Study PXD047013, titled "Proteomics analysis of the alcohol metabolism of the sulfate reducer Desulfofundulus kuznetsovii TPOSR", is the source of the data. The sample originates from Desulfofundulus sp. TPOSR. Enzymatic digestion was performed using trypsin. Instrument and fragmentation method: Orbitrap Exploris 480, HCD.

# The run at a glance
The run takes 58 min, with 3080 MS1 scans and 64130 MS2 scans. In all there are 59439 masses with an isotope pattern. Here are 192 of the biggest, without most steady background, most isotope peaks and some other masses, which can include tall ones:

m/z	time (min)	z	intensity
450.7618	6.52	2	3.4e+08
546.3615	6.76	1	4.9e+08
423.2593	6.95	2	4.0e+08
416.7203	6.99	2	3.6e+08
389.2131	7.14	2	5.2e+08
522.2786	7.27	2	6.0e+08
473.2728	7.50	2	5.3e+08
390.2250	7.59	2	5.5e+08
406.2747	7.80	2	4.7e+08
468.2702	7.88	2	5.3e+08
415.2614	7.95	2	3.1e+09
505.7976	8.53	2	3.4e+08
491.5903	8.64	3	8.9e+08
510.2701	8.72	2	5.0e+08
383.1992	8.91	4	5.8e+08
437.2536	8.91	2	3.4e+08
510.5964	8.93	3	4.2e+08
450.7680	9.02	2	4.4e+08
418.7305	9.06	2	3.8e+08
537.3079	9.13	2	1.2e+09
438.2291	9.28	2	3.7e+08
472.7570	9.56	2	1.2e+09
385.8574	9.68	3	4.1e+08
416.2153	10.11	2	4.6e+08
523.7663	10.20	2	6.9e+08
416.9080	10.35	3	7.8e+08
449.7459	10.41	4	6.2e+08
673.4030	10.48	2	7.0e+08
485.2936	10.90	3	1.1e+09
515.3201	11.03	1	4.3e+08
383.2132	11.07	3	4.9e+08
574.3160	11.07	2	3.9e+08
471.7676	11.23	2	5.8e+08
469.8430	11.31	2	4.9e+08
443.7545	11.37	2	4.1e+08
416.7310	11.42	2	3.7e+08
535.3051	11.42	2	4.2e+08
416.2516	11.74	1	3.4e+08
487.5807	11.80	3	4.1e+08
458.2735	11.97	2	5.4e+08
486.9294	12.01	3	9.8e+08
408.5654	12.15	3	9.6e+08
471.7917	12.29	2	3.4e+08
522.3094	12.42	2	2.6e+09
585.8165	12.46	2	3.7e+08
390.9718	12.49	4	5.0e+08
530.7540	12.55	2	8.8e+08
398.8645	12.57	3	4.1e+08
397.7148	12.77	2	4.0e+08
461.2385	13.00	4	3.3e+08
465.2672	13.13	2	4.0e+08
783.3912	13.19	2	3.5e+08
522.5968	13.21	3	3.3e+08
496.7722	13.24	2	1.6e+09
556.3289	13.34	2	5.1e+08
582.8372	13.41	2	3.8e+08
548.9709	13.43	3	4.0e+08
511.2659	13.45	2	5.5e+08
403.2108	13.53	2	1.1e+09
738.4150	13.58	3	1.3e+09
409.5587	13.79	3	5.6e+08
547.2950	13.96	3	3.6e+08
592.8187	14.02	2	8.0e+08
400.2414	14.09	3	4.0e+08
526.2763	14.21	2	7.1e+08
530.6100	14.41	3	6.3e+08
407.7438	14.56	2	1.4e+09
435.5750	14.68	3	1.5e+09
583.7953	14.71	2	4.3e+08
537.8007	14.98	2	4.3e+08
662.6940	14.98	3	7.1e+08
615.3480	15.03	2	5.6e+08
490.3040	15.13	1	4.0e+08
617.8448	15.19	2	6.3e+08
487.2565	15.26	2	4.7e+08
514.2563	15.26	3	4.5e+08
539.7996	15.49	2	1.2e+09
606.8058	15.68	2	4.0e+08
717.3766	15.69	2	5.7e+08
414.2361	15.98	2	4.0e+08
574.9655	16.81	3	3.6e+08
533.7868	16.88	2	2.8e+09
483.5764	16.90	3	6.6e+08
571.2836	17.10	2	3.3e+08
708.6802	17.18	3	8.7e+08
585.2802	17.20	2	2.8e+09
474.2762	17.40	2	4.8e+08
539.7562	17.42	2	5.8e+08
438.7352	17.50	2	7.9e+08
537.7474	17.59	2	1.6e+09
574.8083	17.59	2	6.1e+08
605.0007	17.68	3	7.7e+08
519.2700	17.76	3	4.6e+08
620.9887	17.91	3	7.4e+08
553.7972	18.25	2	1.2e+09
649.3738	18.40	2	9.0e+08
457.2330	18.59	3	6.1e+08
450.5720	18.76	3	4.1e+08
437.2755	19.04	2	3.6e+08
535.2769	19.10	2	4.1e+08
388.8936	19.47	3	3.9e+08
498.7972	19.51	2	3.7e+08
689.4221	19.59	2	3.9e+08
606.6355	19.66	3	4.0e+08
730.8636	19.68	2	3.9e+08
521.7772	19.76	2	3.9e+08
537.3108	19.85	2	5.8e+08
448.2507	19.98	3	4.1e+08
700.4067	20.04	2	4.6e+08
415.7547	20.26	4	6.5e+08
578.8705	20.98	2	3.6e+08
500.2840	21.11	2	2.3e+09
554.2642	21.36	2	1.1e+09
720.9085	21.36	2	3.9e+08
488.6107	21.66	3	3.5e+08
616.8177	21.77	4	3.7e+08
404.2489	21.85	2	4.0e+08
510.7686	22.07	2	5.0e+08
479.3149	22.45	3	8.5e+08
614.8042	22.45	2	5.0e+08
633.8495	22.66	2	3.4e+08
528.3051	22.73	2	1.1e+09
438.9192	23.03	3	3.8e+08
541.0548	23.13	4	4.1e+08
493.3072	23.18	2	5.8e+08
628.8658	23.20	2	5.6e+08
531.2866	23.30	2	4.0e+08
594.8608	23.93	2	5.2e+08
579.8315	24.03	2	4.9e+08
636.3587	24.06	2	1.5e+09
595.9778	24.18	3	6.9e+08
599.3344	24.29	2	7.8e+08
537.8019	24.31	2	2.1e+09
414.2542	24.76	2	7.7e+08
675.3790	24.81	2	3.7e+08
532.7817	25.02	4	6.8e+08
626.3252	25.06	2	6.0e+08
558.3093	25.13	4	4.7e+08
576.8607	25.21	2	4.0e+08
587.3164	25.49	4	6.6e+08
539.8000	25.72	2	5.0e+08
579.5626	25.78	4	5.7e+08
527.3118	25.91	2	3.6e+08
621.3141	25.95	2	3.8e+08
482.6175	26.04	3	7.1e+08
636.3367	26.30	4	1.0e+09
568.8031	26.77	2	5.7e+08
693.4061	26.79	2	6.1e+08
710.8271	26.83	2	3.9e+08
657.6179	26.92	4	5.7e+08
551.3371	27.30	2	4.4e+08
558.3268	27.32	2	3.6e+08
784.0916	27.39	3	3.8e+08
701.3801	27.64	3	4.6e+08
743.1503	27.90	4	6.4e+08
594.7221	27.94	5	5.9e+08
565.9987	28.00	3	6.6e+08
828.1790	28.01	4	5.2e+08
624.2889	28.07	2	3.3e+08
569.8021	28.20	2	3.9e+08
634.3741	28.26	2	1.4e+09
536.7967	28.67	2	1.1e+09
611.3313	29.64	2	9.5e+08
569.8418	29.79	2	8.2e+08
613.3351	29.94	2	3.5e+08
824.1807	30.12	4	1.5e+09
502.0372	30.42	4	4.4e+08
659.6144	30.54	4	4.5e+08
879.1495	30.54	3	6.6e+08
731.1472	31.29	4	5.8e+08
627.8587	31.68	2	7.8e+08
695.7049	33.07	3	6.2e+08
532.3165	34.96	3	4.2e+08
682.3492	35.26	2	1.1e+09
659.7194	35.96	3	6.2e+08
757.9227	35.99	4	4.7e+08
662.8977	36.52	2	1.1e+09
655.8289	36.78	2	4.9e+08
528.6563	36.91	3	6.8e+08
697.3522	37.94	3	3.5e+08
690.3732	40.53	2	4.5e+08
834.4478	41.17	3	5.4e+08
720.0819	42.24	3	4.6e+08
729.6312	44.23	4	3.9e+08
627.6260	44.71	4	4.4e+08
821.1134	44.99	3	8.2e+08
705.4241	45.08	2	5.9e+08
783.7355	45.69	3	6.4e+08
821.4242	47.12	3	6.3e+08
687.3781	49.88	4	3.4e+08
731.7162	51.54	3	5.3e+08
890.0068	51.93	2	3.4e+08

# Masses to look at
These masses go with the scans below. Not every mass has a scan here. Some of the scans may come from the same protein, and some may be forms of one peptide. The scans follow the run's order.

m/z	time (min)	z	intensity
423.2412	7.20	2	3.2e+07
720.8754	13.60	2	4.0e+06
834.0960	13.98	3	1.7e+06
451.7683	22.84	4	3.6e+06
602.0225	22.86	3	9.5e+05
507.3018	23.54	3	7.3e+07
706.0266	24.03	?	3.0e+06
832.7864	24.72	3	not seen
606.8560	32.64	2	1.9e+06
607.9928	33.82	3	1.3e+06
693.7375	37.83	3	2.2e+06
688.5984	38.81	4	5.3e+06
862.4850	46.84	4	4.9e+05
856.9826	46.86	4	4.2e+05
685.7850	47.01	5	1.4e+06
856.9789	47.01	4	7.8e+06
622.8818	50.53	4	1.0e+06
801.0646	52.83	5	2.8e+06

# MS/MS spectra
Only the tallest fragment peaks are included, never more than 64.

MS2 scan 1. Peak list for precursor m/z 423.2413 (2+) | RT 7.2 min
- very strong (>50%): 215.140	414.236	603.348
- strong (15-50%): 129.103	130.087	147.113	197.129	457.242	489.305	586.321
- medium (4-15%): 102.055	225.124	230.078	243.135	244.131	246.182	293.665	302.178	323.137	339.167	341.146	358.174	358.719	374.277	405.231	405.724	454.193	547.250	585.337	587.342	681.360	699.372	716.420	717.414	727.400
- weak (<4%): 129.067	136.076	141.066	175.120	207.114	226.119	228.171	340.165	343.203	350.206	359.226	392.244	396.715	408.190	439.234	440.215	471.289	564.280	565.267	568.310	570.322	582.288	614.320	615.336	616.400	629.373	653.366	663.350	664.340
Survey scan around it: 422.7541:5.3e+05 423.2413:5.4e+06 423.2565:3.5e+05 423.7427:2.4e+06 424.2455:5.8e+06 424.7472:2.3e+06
Fragment matches:
| m/z | ion |
|---|---|
| 147.113 | y1 |
| 246.182 | y2 |
| 374.277 | y3 |
| 489.305 | y4 |
| 603.348 | y5 |
| 302.178 | y5++ |
| 358.719 | y6++ |
| 243.135 | b2 |
| 699.372 | b6 |
| 129.103 | y1-H2O |
| 130.087 | y1-NH3 |
| 228.171 | y2-H2O |
| 585.337 | y5-H2O |
| 586.321 | y5-NH3 |
| 293.665 | y5-NH3++ |
| 350.206 | y6-NH3++ |
| 225.124 | b2-H2O |
| 339.167 | b3-H2O |
| 454.193 | b4-H2O |
| 582.288 | b5-H2O |
| 681.360 | b6-H2O |
| 102.055 | a1 |
| 215.140 | a2 |
| 414.236 | p-H2O++ |
| 230.078 | int ND |
| 244.131 | int DK |
| 358.174 | int NDK |
| 457.242 | int NDKV |
Proposed peptide: ELNDKVK (probable)
Protein: Ribosome-recycling factor (frr, A0A1M6B384, Desulfofundulus thermosubterraneus)

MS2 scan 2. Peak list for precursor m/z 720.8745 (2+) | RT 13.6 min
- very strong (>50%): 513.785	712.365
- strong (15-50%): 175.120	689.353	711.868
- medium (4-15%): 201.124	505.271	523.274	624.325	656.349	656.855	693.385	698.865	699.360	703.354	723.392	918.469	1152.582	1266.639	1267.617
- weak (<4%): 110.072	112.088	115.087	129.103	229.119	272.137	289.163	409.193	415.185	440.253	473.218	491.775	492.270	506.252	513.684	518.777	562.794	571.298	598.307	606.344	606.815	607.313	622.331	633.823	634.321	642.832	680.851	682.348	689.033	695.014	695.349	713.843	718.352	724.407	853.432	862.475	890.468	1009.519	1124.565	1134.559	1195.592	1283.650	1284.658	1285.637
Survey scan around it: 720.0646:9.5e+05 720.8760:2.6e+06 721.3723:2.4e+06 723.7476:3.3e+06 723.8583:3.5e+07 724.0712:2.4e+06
Fragment matches:
| m/z | ion |
|---|---|
| 175.120 | y1 |
| 289.163 | y2 |
| 523.274 | y4 |
| 624.325 | y5 |
| 723.392 | y6 |
| 440.253 | y7++ |
| 513.785 | y8++ |
| 571.298 | y9++ |
| 606.815 | y10++ |
| 656.349 | y11++ |
| 229.119 | b2 |
| 415.185 | b4 |
| 718.352 | b6 |
| 918.469 | b8 |
| 1152.582 | b10 |
| 1266.639 | b11 |
| 633.823 | b11++ |
| 272.137 | y2-NH3 |
| 409.193 | y3-NH3 |
| 506.252 | y4-NH3 |
| 862.475 | y7-NH3 |
| 1009.519 | y8-NH3 |
| 505.271 | y8-NH3++ |
| 1124.565 | y9-NH3 |
| 562.794 | y9-NH3++ |
| 1195.592 | y10-NH3 |
| 598.307 | y10-NH3++ |
| 1134.559 | b10-H2O |
| 201.124 | a2 |
| 711.868 | p-H2O++ |
| 712.365 | p-NH3++ |
| 110.072 | immonium H |
| 112.088 | immonium R-NH3 |
| 607.313 | y10++ isotope |
| 634.321 | b11++ isotope |
| 656.855 | y11++ isotope |
Proposed peptide: EVADFRVTPHNR (secure)
Protein: Nicotinate phosphoribosyltransferase (SAMN02745219_02873, A0A1M6KG07, Desulfofundulus thermosubterraneus)

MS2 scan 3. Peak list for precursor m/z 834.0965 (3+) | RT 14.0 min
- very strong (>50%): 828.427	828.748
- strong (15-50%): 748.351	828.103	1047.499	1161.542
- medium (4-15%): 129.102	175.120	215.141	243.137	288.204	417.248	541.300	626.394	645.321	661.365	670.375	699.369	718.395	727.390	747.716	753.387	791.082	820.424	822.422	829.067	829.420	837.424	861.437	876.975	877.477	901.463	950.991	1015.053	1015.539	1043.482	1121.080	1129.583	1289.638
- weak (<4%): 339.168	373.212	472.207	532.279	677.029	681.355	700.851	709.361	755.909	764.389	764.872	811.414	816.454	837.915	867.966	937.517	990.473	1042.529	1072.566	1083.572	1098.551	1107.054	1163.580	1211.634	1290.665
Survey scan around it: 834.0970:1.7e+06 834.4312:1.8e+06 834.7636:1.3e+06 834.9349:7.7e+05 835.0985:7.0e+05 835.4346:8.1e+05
Relative to scan 1, this peptide measures about 1654.80 Da heavier. The peaks in common include scan 1's b2 and b6. Moved by the same mass, divided by the ion's charge: scan 1's y5++ to 1129.583 (y19++ here).
Fragment matches:
| m/z | ion |
|---|---|
| 175.120 | y1 |
| 288.204 | y2 |
| 417.248 | y3 |
| 532.279 | y4 |
| 748.351 | y6 |
| 861.437 | y7 |
| 990.473 | y8 |
| 1047.499 | y9 |
| 1161.542 | y10 |
| 1289.638 | y11 |
| 645.321 | y11++ |
| 709.361 | y12++ |
| 837.424 | y14++ |
| 901.463 | y15++ |
| 950.991 | y16++ |
| 1015.053 | y17++ |
| 1072.566 | y18++ |
| 1129.583 | y19++ |
| 753.387 | y19+++ |
| 791.082 | y20+++ |
| 243.137 | b2 |
| 472.207 | b4 |
| 699.369 | b6 |
| 1083.572 | b9 |
| 1211.634 | b10 |
| 670.375 | b11++ |
| 727.390 | b12++ |
| 755.909 | b13++ |
| 820.424 | b14++ |
| 876.975 | b15++ |
| 1042.529 | b18++ |
| 1107.054 | b19++ |
| 1163.580 | b20++ |
| 700.851 | y12-NH3++ |
| 764.389 | y13-H2O++ |
| 764.872 | y13-NH3++ |
| 1121.080 | y19-NH3++ |
| 339.168 | b3-H2O |
| 681.355 | b6-H2O |
| 937.517 | b8-H2O |
| 661.365 | b11-H2O++ |
| 718.395 | b12-H2O++ |
| 811.414 | b14-H2O++ |
| 867.966 | b15-H2O++ |
| 1098.551 | b19-NH3++ |
| 215.141 | a2 |
| 828.103 | p-H2O+++ |
| 828.427 | p-NH3+++ |
| 877.477 | b15++ isotope |
Proposed peptide: ELNDKVKQQQKNGEISEDELR (secure)
Protein: Ribosome-recycling factor (frr, A0A1M6B384, Desulfofundulus thermosubterraneus)

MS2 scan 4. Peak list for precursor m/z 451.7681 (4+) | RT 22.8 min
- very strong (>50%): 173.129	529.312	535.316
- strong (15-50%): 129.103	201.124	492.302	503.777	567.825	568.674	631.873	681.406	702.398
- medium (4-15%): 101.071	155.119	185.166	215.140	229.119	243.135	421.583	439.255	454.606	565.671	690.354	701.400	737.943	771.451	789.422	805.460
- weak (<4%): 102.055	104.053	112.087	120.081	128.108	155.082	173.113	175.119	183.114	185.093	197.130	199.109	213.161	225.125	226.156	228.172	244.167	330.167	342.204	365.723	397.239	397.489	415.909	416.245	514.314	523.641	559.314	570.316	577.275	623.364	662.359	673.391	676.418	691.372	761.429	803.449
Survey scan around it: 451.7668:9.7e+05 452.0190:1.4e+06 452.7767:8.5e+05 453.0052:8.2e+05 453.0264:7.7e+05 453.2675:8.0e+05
Fragment matches:
| m/z | ion |
|---|---|
| 175.119 | y1 |
| 365.723 | y7++ |
| 439.255 | y8++ |
| 503.777 | y9++ |
| 567.825 | y10++ |
| 631.873 | y11++ |
| 421.583 | y11+++ |
| 681.406 | y12++ |
| 454.606 | y12+++ |
| 737.943 | y13++ |
| 492.302 | y13+++ |
| 535.316 | y14+++ |
| 201.124 | b2 |
| 330.167 | b3 |
| 673.391 | b12++ |
| 559.314 | y10-NH3++ |
| 623.364 | y11-NH3++ |
| 183.114 | b2-H2O |
| 173.129 | a2 |
| 185.166 | int LV-CO |
| 213.161 | int LV |
| 215.140 | int EL-CO |
| 225.125 | int EL-H2O |
| 228.172 | int VK |
| 229.119 | int VE |
| 243.135 | int EL |
| 342.204 | int VEL |
| 102.055 | immonium E |
| 112.087 | immonium R-NH3 |
| 120.081 | immonium F |
Proposed peptide: TVELVKKEFASLRAGR (secure)
Protein: Ribosome-recycling factor (frr, A0A1M6B384, Desulfofundulus thermosubterraneus)

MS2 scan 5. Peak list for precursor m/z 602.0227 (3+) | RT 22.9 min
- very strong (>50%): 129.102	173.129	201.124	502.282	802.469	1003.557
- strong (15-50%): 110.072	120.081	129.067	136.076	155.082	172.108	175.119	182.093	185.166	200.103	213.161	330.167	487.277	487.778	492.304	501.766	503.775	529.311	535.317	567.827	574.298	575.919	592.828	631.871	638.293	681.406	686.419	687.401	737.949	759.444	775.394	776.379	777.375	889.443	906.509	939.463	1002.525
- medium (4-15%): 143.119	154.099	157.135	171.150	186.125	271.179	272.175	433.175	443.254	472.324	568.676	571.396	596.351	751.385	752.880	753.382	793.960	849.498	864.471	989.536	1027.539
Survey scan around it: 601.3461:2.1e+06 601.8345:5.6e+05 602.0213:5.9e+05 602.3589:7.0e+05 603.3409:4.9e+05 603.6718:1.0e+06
Same neutral mass as scan 4, at another charge and at about the same time. The peaks in common include that scan's y1, y9++, y10++, y11++, y12++, y13++, y13+++ and y14+++.
Fragment matches:
| m/z | ion |
|---|---|
| 175.119 | y1 |
| 503.775 | y9++ |
| 567.827 | y10++ |
| 631.871 | y11++ |
| 681.406 | y12++ |
| 737.949 | y13++ |
| 492.304 | y13+++ |
| 802.469 | y14++ |
| 535.317 | y14+++ |
| 201.124 | b2 |
| 330.167 | b3 |
| 443.254 | b4 |
| 793.960 | y14-NH3++ |
| 173.129 | a2 |
| 596.351 | p-NH3+++ |
| 120.081 | immonium F |
Proposed peptide: TVELVKKEFASLRAGR (probable)
Protein: Ribosome-recycling factor (frr, A0A1M6B384, Desulfofundulus thermosubterraneus)

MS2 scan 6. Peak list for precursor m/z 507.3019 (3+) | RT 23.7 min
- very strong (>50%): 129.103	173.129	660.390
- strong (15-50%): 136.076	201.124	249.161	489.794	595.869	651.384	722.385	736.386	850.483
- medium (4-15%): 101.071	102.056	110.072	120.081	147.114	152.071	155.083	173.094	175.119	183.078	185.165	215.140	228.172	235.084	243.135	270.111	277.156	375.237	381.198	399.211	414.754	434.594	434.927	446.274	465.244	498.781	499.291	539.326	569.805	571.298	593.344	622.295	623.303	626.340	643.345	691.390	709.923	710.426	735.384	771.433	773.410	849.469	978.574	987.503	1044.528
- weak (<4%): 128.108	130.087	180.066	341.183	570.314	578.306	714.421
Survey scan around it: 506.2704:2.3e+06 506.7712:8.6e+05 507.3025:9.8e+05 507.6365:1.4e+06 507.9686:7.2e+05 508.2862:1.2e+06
Relative to scan 4, this peptide measures about 284.16 Da lighter. The peaks in common include that scan's b2 and y1. Shifted by that mass, divided by the ion's charge: scan 4's y11++ to 489.794 (y8++ here), y12++ to 539.326 (y9++ here), y13++ to 595.869 (y10++ here).
Fragment matches:
| m/z | ion |
|---|---|
| 175.119 | y1 |
| 375.237 | y3 |
| 446.274 | y4 |
| 593.344 | y5 |
| 722.385 | y6 |
| 850.483 | y7 |
| 978.574 | y8 |
| 489.794 | y8++ |
| 539.326 | y9++ |
| 595.869 | y10++ |
| 660.390 | y11++ |
| 709.923 | y12++ |
| 201.124 | b2 |
| 651.384 | y11-H2O++ |
| 173.129 | a2 |
| 215.140 | int EL-CO |
| 228.172 | int VK |
| 243.135 | int EL |
| 102.056 | immonium E |
| 120.081 | immonium F |
| 710.426 | y12++ isotope |
Proposed peptide: TVELVKKEFASLR (secure)
Protein: Ribosome-recycling factor (frr, A0A1M6B384, Desulfofundulus thermosubterraneus)

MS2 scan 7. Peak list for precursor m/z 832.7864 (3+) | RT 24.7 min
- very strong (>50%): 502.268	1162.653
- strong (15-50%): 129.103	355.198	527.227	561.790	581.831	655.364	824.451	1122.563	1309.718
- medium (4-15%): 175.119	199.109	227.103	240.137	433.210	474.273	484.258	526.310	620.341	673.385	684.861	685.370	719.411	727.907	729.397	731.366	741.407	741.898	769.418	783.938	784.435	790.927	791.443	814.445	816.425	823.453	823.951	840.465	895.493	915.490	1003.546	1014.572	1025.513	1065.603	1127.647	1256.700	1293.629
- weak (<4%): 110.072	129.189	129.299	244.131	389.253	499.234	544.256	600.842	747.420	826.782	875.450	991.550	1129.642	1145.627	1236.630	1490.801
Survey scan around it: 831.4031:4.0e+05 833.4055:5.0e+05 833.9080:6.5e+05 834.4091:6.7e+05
Fragment matches:
| m/z | ion |
|---|---|
| 175.119 | y1 |
| 502.268 | y4 |
| 729.397 | y7 |
| 816.425 | y8 |
| 915.490 | y9 |
| 1014.572 | y10 |
| 1127.647 | y11 |
| 1256.700 | y12 |
| 655.364 | b6 |
| 875.450 | b8 |
| 1003.546 | b9 |
| 620.341 | b11++ |
| 684.861 | b12++ |
| 741.407 | b13++ |
| 790.927 | b14++ |
| 840.465 | b15++ |
| 484.258 | y4-H2O |
| 561.790 | b10-H2O++ |
| 826.782 | p-NH3+++ |
| 244.131 | int VSG |
| 110.072 | immonium H |
| 685.370 | b12++ isotope |
Proposed peptide: ARLDQAGYKHVEIVVSGGLTPER with an M+1 precursor (secure)
Protein: Nicotinate phosphoribosyltransferase (SAMN02745219_02873, A0A1M6KG07, Desulfofundulus thermosubterraneus)

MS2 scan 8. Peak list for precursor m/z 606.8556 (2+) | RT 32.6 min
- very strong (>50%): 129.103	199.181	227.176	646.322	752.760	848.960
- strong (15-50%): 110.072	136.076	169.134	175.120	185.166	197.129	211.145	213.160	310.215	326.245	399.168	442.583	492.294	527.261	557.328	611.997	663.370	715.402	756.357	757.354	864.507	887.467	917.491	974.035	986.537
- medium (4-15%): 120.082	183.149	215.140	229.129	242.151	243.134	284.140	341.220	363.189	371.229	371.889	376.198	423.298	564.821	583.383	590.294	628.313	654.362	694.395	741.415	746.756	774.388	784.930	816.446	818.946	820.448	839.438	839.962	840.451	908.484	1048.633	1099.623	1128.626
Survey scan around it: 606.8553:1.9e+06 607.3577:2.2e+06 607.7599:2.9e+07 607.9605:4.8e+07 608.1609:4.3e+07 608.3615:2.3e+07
Fragment matches:
| m/z | ion |
|---|---|
| 363.189 | y3 |
| 646.322 | y5 |
| 774.388 | y6 |
| 887.467 | y7 |
| 986.537 | y8 |
| 1099.623 | y9 |
| 227.176 | b2 |
| 326.245 | b3 |
| 628.313 | y5-H2O |
| 757.354 | y6-NH3 |
| 199.181 | a2 |
| 341.220 | int VIQ |
| 399.168 | int PWD |
| 527.261 | int PWDK |
Proposed peptide: LLVIQPWDKT (secure)
Protein: Ribosome-recycling factor (frr, A0A1M6B384, Desulfofundulus thermosubterraneus)

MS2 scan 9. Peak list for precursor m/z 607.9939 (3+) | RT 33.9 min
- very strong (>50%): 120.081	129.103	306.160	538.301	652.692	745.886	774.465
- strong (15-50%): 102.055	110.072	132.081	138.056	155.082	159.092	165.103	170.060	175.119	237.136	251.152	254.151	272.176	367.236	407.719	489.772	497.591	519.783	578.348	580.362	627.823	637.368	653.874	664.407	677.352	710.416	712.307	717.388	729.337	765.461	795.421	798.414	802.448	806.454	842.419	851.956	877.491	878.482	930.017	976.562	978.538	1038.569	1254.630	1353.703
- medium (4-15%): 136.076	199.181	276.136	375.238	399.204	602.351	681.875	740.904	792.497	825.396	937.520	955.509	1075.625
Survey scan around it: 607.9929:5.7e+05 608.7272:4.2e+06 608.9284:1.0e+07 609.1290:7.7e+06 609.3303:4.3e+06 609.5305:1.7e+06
Fragment matches:
| m/z | ion |
|---|---|
| 175.119 | y1 |
| 578.348 | y5 |
| 806.454 | y7 |
| 877.491 | y8 |
| 976.562 | y9 |
| 1075.625 | y10 |
| 681.875 | y13++ |
| 717.388 | y14++ |
| 802.448 | y16++ |
| 155.082 | b2-CH4SO |
| 102.055 | immonium E |
| 120.081 | immonium F |
Proposed peptide: AM(+15.99)GLAGTEVVAEVFAGKR (secure)
Protein: Nicotinate phosphoribosyltransferase (SAMN02745219_02873, A0A1M6KG07, Desulfofundulus thermosubterraneus)

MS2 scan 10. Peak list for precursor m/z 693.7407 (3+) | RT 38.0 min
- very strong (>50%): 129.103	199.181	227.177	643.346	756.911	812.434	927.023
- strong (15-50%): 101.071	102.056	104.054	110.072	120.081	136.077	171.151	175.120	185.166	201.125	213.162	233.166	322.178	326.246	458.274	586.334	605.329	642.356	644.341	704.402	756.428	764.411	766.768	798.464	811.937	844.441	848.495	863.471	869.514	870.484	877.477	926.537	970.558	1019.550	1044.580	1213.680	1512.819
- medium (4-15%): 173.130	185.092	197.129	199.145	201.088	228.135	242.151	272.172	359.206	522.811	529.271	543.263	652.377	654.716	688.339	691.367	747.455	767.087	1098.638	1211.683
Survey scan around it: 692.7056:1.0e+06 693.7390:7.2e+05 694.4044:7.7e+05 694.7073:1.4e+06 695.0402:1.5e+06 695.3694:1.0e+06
Fragment matches:
| m/z | ion |
|---|---|
| 175.120 | y1 |
| 643.346 | y5 |
| 322.178 | y5++ |
| 756.428 | y6 |
| 869.514 | y7 |
| 970.558 | y8 |
| 1213.680 | y10 |
| 1512.819 | y12 |
| 756.911 | y12++ |
| 877.477 | y14++ |
| 927.023 | y15++ |
| 227.177 | b2 |
| 326.246 | b3 |
| 529.271 | y4-NH3 |
| 811.937 | y13-H2O++ |
| 812.434 | y13-NH3++ |
| 848.495 | b7-H2O |
| 199.181 | a2 |
| 185.166 | int LV-CO |
| 213.162 | int LV |
| 242.151 | int IQ |
| 543.263 | int PW(+15.99)DK |
| 101.071 | immonium Q |
| 102.056 | immonium E |
Proposed peptide: LLVIQPW(+15.99)DKTILPEIER (outside chance)
Protein: Ribosome-recycling factor (frr, A0A1M6B384, Desulfofundulus thermosubterraneus), if the peptide is right

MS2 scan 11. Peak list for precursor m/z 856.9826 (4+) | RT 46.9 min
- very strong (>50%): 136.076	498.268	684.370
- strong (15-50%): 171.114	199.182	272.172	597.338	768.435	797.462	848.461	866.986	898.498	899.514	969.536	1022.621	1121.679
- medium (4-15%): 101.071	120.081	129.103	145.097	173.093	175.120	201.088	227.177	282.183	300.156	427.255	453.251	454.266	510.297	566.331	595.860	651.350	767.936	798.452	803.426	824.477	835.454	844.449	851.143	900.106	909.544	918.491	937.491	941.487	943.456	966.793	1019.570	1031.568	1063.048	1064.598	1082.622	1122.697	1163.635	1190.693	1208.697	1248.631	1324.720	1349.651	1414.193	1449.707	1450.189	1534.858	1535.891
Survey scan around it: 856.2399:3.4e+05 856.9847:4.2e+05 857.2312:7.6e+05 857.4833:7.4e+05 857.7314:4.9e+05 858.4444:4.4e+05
Fragment matches:
| m/z | ion |
|---|---|
| 175.120 | y1 |
| 272.172 | y2 |
| 498.268 | y4 |
| 597.338 | y5 |
| 684.370 | y6 |
| 797.462 | y7 |
| 898.498 | y8 |
| 969.536 | y9 |
| 1082.622 | y10 |
| 1324.720 | y12 |
| 866.986 | y16++ |
| 173.093 | b2 |
| 454.266 | b5 |
| 909.544 | b9 |
| 1022.621 | b10 |
| 1534.858 | b14 |
| 767.936 | b14++ |
| 595.860 | b12-H2O++ |
| 1163.635 | b22-NH3++ |
| 145.097 | a2 |
| 199.182 | int LL-CO |
| 227.177 | int LL |
| 282.183 | int PAL |
| 300.156 | int TPT |
| 510.297 | int PALLD |
| 566.331 | int PINQL |
| 651.350 | int PTPINQ |
| 101.071 | immonium Q |
| 136.076 | immonium Y |
| 768.435 | b14++ isotope |
Proposed peptide: ATPALLDKVLVSYYGTPTPINQLATISVPEPR (probable)
Protein: Ribosome-recycling factor (frr, A0A1M6B384, Desulfofundulus thermosubterraneus)

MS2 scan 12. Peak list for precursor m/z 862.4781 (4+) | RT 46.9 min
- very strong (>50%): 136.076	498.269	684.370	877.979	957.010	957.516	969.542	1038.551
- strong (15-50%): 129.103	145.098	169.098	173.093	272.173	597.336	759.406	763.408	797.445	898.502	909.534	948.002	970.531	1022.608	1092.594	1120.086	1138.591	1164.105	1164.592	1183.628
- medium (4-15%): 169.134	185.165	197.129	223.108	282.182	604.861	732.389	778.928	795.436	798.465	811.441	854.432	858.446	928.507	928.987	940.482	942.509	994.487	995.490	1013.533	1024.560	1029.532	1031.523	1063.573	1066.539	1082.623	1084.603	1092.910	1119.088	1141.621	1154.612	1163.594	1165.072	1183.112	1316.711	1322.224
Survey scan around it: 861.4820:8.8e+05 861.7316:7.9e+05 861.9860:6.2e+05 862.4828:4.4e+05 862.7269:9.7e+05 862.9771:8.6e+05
Fragment matches: nothing assigned
Proposed peptide: unassigned

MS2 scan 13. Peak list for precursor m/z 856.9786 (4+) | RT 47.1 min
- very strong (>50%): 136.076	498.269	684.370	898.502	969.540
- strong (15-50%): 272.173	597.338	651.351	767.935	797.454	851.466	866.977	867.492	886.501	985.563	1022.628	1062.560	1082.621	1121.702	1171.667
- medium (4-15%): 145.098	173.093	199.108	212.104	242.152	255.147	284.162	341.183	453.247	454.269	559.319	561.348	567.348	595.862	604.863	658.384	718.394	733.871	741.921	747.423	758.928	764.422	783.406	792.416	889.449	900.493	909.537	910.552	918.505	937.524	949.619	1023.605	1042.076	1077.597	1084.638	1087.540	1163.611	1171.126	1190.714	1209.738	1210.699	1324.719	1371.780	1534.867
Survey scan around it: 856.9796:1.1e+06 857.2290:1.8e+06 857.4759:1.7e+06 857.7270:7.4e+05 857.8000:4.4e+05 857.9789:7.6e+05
The same precursor as scan 11 and at about the same time. Shared peaks include scan 11's y5, y6, y7, y8, y9, y10, y12 and y16++.
Fragment matches:
| m/z | ion |
|---|---|
| 272.173 | y2 |
| 498.269 | y4 |
| 597.338 | y5 |
| 684.370 | y6 |
| 797.454 | y7 |
| 898.502 | y8 |
| 969.540 | y9 |
| 1082.621 | y10 |
| 1210.699 | y11 |
| 1324.719 | y12 |
| 866.977 | y16++ |
| 173.093 | b2 |
| 341.183 | b4 |
| 454.269 | b5 |
| 567.348 | b6 |
| 909.537 | b9 |
| 1022.628 | b10 |
| 1121.702 | b11 |
| 561.348 | b11++ |
| 604.863 | b12++ |
| 1371.780 | b13 |
| 1534.867 | b14 |
| 767.935 | b14++ |
| 255.147 | y2-NH3 |
| 1190.714 | b12-H2O |
| 595.862 | b12-H2O++ |
| 758.928 | b14-H2O++ |
| 886.501 | b17-H2O++ |
| 1042.076 | b20-H2O++ |
| 1163.611 | b22-NH3++ |
| 145.098 | a2 |
| 242.152 | a3 |
| 199.108 | int TP |
| 284.162 | int SVP |
| 453.247 | int PINQ |
| 651.351 | int PTPINQ |
| 136.076 | immonium Y |
Proposed peptide: ATPALLDKVLVSYYGTPTPINQLATISVPEPR (secure)
Protein: Ribosome-recycling factor (frr, A0A1M6B384, Desulfofundulus thermosubterraneus)

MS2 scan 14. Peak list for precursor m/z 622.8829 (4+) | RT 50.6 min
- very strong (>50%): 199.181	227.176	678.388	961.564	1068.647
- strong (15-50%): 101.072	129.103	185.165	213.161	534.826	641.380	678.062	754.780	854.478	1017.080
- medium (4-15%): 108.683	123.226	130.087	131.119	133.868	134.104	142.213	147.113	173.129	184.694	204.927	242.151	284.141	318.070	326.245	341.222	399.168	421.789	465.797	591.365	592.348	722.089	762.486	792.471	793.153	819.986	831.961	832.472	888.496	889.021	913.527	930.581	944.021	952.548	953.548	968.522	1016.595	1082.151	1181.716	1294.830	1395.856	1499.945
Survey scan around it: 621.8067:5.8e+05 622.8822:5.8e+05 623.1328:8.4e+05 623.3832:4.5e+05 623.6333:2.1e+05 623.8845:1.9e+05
Fragment matches:
| m/z | ion |
|---|---|
| 147.113 | y1 |
| 1068.647 | y9 |
| 534.826 | y9++ |
| 1181.716 | y10 |
| 591.365 | y10++ |
| 1294.830 | y11 |
| 1395.856 | y12 |
| 762.486 | y13++ |
| 819.986 | y14++ |
| 961.564 | y16++ |
| 641.380 | y16+++ |
| 1082.151 | y18++ |
| 754.780 | y19+++ |
| 792.471 | y20+++ |
| 227.176 | b2 |
| 326.245 | b3 |
| 129.103 | y1-H2O |
| 130.087 | y1-NH3 |
| 952.548 | y16-H2O++ |
| 1016.595 | y17-H2O++ |
| 1017.080 | y17-NH3++ |
| 199.181 | a2 |
| 185.165 | int LV-CO |
| 213.161 | int LV |
| 242.151 | int IQ |
| 284.141 | int PW |
| 341.222 | int VIQ |
| 399.168 | int PWD |
| 101.072 | immonium Q |
Proposed peptide: LLVIQPWDKTILPEIERAILK (secure)
Protein: Ribosome-recycling factor (frr, A0A1M6B384, Desulfofundulus thermosubterraneus)

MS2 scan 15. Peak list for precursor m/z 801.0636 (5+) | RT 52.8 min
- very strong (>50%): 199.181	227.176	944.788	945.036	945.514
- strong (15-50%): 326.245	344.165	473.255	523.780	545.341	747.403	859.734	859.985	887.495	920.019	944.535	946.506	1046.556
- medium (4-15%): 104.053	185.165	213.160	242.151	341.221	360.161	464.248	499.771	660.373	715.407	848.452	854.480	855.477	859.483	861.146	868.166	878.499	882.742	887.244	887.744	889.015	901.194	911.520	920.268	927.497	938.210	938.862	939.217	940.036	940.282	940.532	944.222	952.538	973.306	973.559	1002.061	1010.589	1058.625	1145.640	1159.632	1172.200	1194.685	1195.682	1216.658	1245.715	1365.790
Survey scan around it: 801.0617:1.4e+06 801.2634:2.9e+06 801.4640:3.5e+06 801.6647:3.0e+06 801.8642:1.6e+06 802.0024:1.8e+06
Relative to scan 14, this peptide measures about 1512.78 Da heavier. Shared peaks include that scan's b2 and b3. Moved by the same mass, divided by the ion's charge: that scan's y16+++ to 1145.640 (y31+++ here).
Fragment matches:
| m/z | ion |
|---|---|
| 545.341 | y5 |
| 660.373 | y6 |
| 747.403 | y7 |
| 848.452 | y8 |
| 945.514 | y9 |
| 473.255 | y9++ |
| 1046.556 | y10 |
| 523.780 | y10++ |
| 1159.632 | y11 |
| 1216.658 | y12 |
| 861.146 | y24+++ |
| 1145.640 | y31+++ |
| 227.176 | b2 |
| 326.245 | b3 |
| 1194.685 | b10 |
| 945.036 | b16++ |
| 1058.625 | b18++ |
| 927.497 | y9-H2O |
| 464.248 | y9-H2O++ |
| 199.181 | a2 |
| 185.165 | int LV-CO |
| 213.160 | int LV |
| 242.151 | int IQ |
| 341.221 | int VIQ |
Proposed peptide: LLVIQPWDKTILPEIERAILKSDLGITPTSDGTVIR (probable)
Protein: Ribosome-recycling factor (frr, A0A1M6B384, Desulfofundulus thermosubterraneus)

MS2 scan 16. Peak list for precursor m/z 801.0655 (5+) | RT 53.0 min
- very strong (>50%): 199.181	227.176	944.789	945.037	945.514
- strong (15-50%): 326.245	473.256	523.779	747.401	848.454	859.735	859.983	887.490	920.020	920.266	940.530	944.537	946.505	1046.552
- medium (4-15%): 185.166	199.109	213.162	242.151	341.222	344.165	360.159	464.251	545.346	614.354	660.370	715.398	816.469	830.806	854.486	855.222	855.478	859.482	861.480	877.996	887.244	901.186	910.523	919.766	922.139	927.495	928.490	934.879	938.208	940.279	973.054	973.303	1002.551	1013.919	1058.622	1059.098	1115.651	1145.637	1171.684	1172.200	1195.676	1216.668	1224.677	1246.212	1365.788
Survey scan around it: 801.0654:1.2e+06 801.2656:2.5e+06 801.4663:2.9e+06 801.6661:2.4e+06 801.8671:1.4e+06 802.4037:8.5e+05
The same precursor as scan 15 and at about the same time. Shared peaks include scan 15's y7, y8, y9, y9++, y10, y10++, y12 and y31+++.
Fragment matches:
| m/z | ion |
|---|---|
| 545.346 | y5 |
| 660.370 | y6 |
| 747.401 | y7 |
| 848.454 | y8 |
| 945.514 | y9 |
| 473.256 | y9++ |
| 1046.552 | y10 |
| 523.779 | y10++ |
| 1216.668 | y12 |
| 1145.637 | y31+++ |
| 227.176 | b2 |
| 326.245 | b3 |
| 945.037 | b16++ |
| 1058.622 | b18++ |
| 927.495 | y9-H2O |
| 464.251 | y9-H2O++ |
| 877.996 | y17-H2O++ |
| 199.181 | a2 |
| 185.166 | int LV-CO |
| 199.109 | int TP |
| 213.162 | int LV |
| 242.151 | int IQ |
| 341.222 | int VIQ |
| 928.490 | y9-H2O isotope |
Proposed peptide: LLVIQPWDKTILPEIERAILKSDLGITPTSDGTVIR (probable)
Protein: Ribosome-recycling factor (frr, A0A1M6B384, Desulfofundulus thermosubterraneus)

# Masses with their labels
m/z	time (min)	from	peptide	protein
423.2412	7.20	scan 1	ELNDKVK	frr
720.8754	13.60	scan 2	EVADFRVTPHNR	Nicotinate phosphoribosyltransferase (A0A1M6KG07)
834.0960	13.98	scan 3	ELNDKVKQQQKNGEISEDELR	frr
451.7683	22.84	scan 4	TVELVKKEFASLRAGR	frr
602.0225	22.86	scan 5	TVELVKKEFASLRAGR	frr
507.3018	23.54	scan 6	TVELVKKEFASLR	frr
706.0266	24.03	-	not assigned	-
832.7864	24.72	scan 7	ARLDQAGYKHVEIVVSGGLTPER with an M+1 precursor	Nicotinate phosphoribosyltransferase (A0A1M6KG07)
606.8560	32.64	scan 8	LLVIQPWDKT	frr
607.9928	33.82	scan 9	AM(+15.99)GLAGTEVVAEVFAGKR	Nicotinate phosphoribosyltransferase (A0A1M6KG07)
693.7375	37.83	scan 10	LLVIQPW(+15.99)DKTILPEIER (only a guess)	frr, if the peptide is right
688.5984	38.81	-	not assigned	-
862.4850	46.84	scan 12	not assigned	-
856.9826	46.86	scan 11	ATPALLDKVLVSYYGTPTPINQLATISVPEPR	frr
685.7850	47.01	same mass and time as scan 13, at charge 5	ATPALLDKVLVSYYGTPTPINQLATISVPEPR	frr
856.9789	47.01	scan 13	ATPALLDKVLVSYYGTPTPINQLATISVPEPR	frr
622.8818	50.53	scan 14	LLVIQPWDKTILPEIERAILK	frr
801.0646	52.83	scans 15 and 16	LLVIQPWDKTILPEIERAILKSDLGITPTSDGTVIR	frr

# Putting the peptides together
- Scans 1, 3, 4, 5, 6, 8, 11, 13, 14, 15 and 16: 8 peptides of Ribosome-recycling factor (frr, A0A1M6B384, Desulfofundulus thermosubterraneus). These scans cover residues 17-100 and 135-155 of its 186 residues. Scan 10 may belong here too.
- Scans 2, 7 and 9: 3 peptides of Nicotinate phosphoribosyltransferase (SAMN02745219_02873, A0A1M6KG07, Desulfofundulus thermosubterraneus). These scans cover residues 12-23, 51-68 and 268-290 of its 347 residues.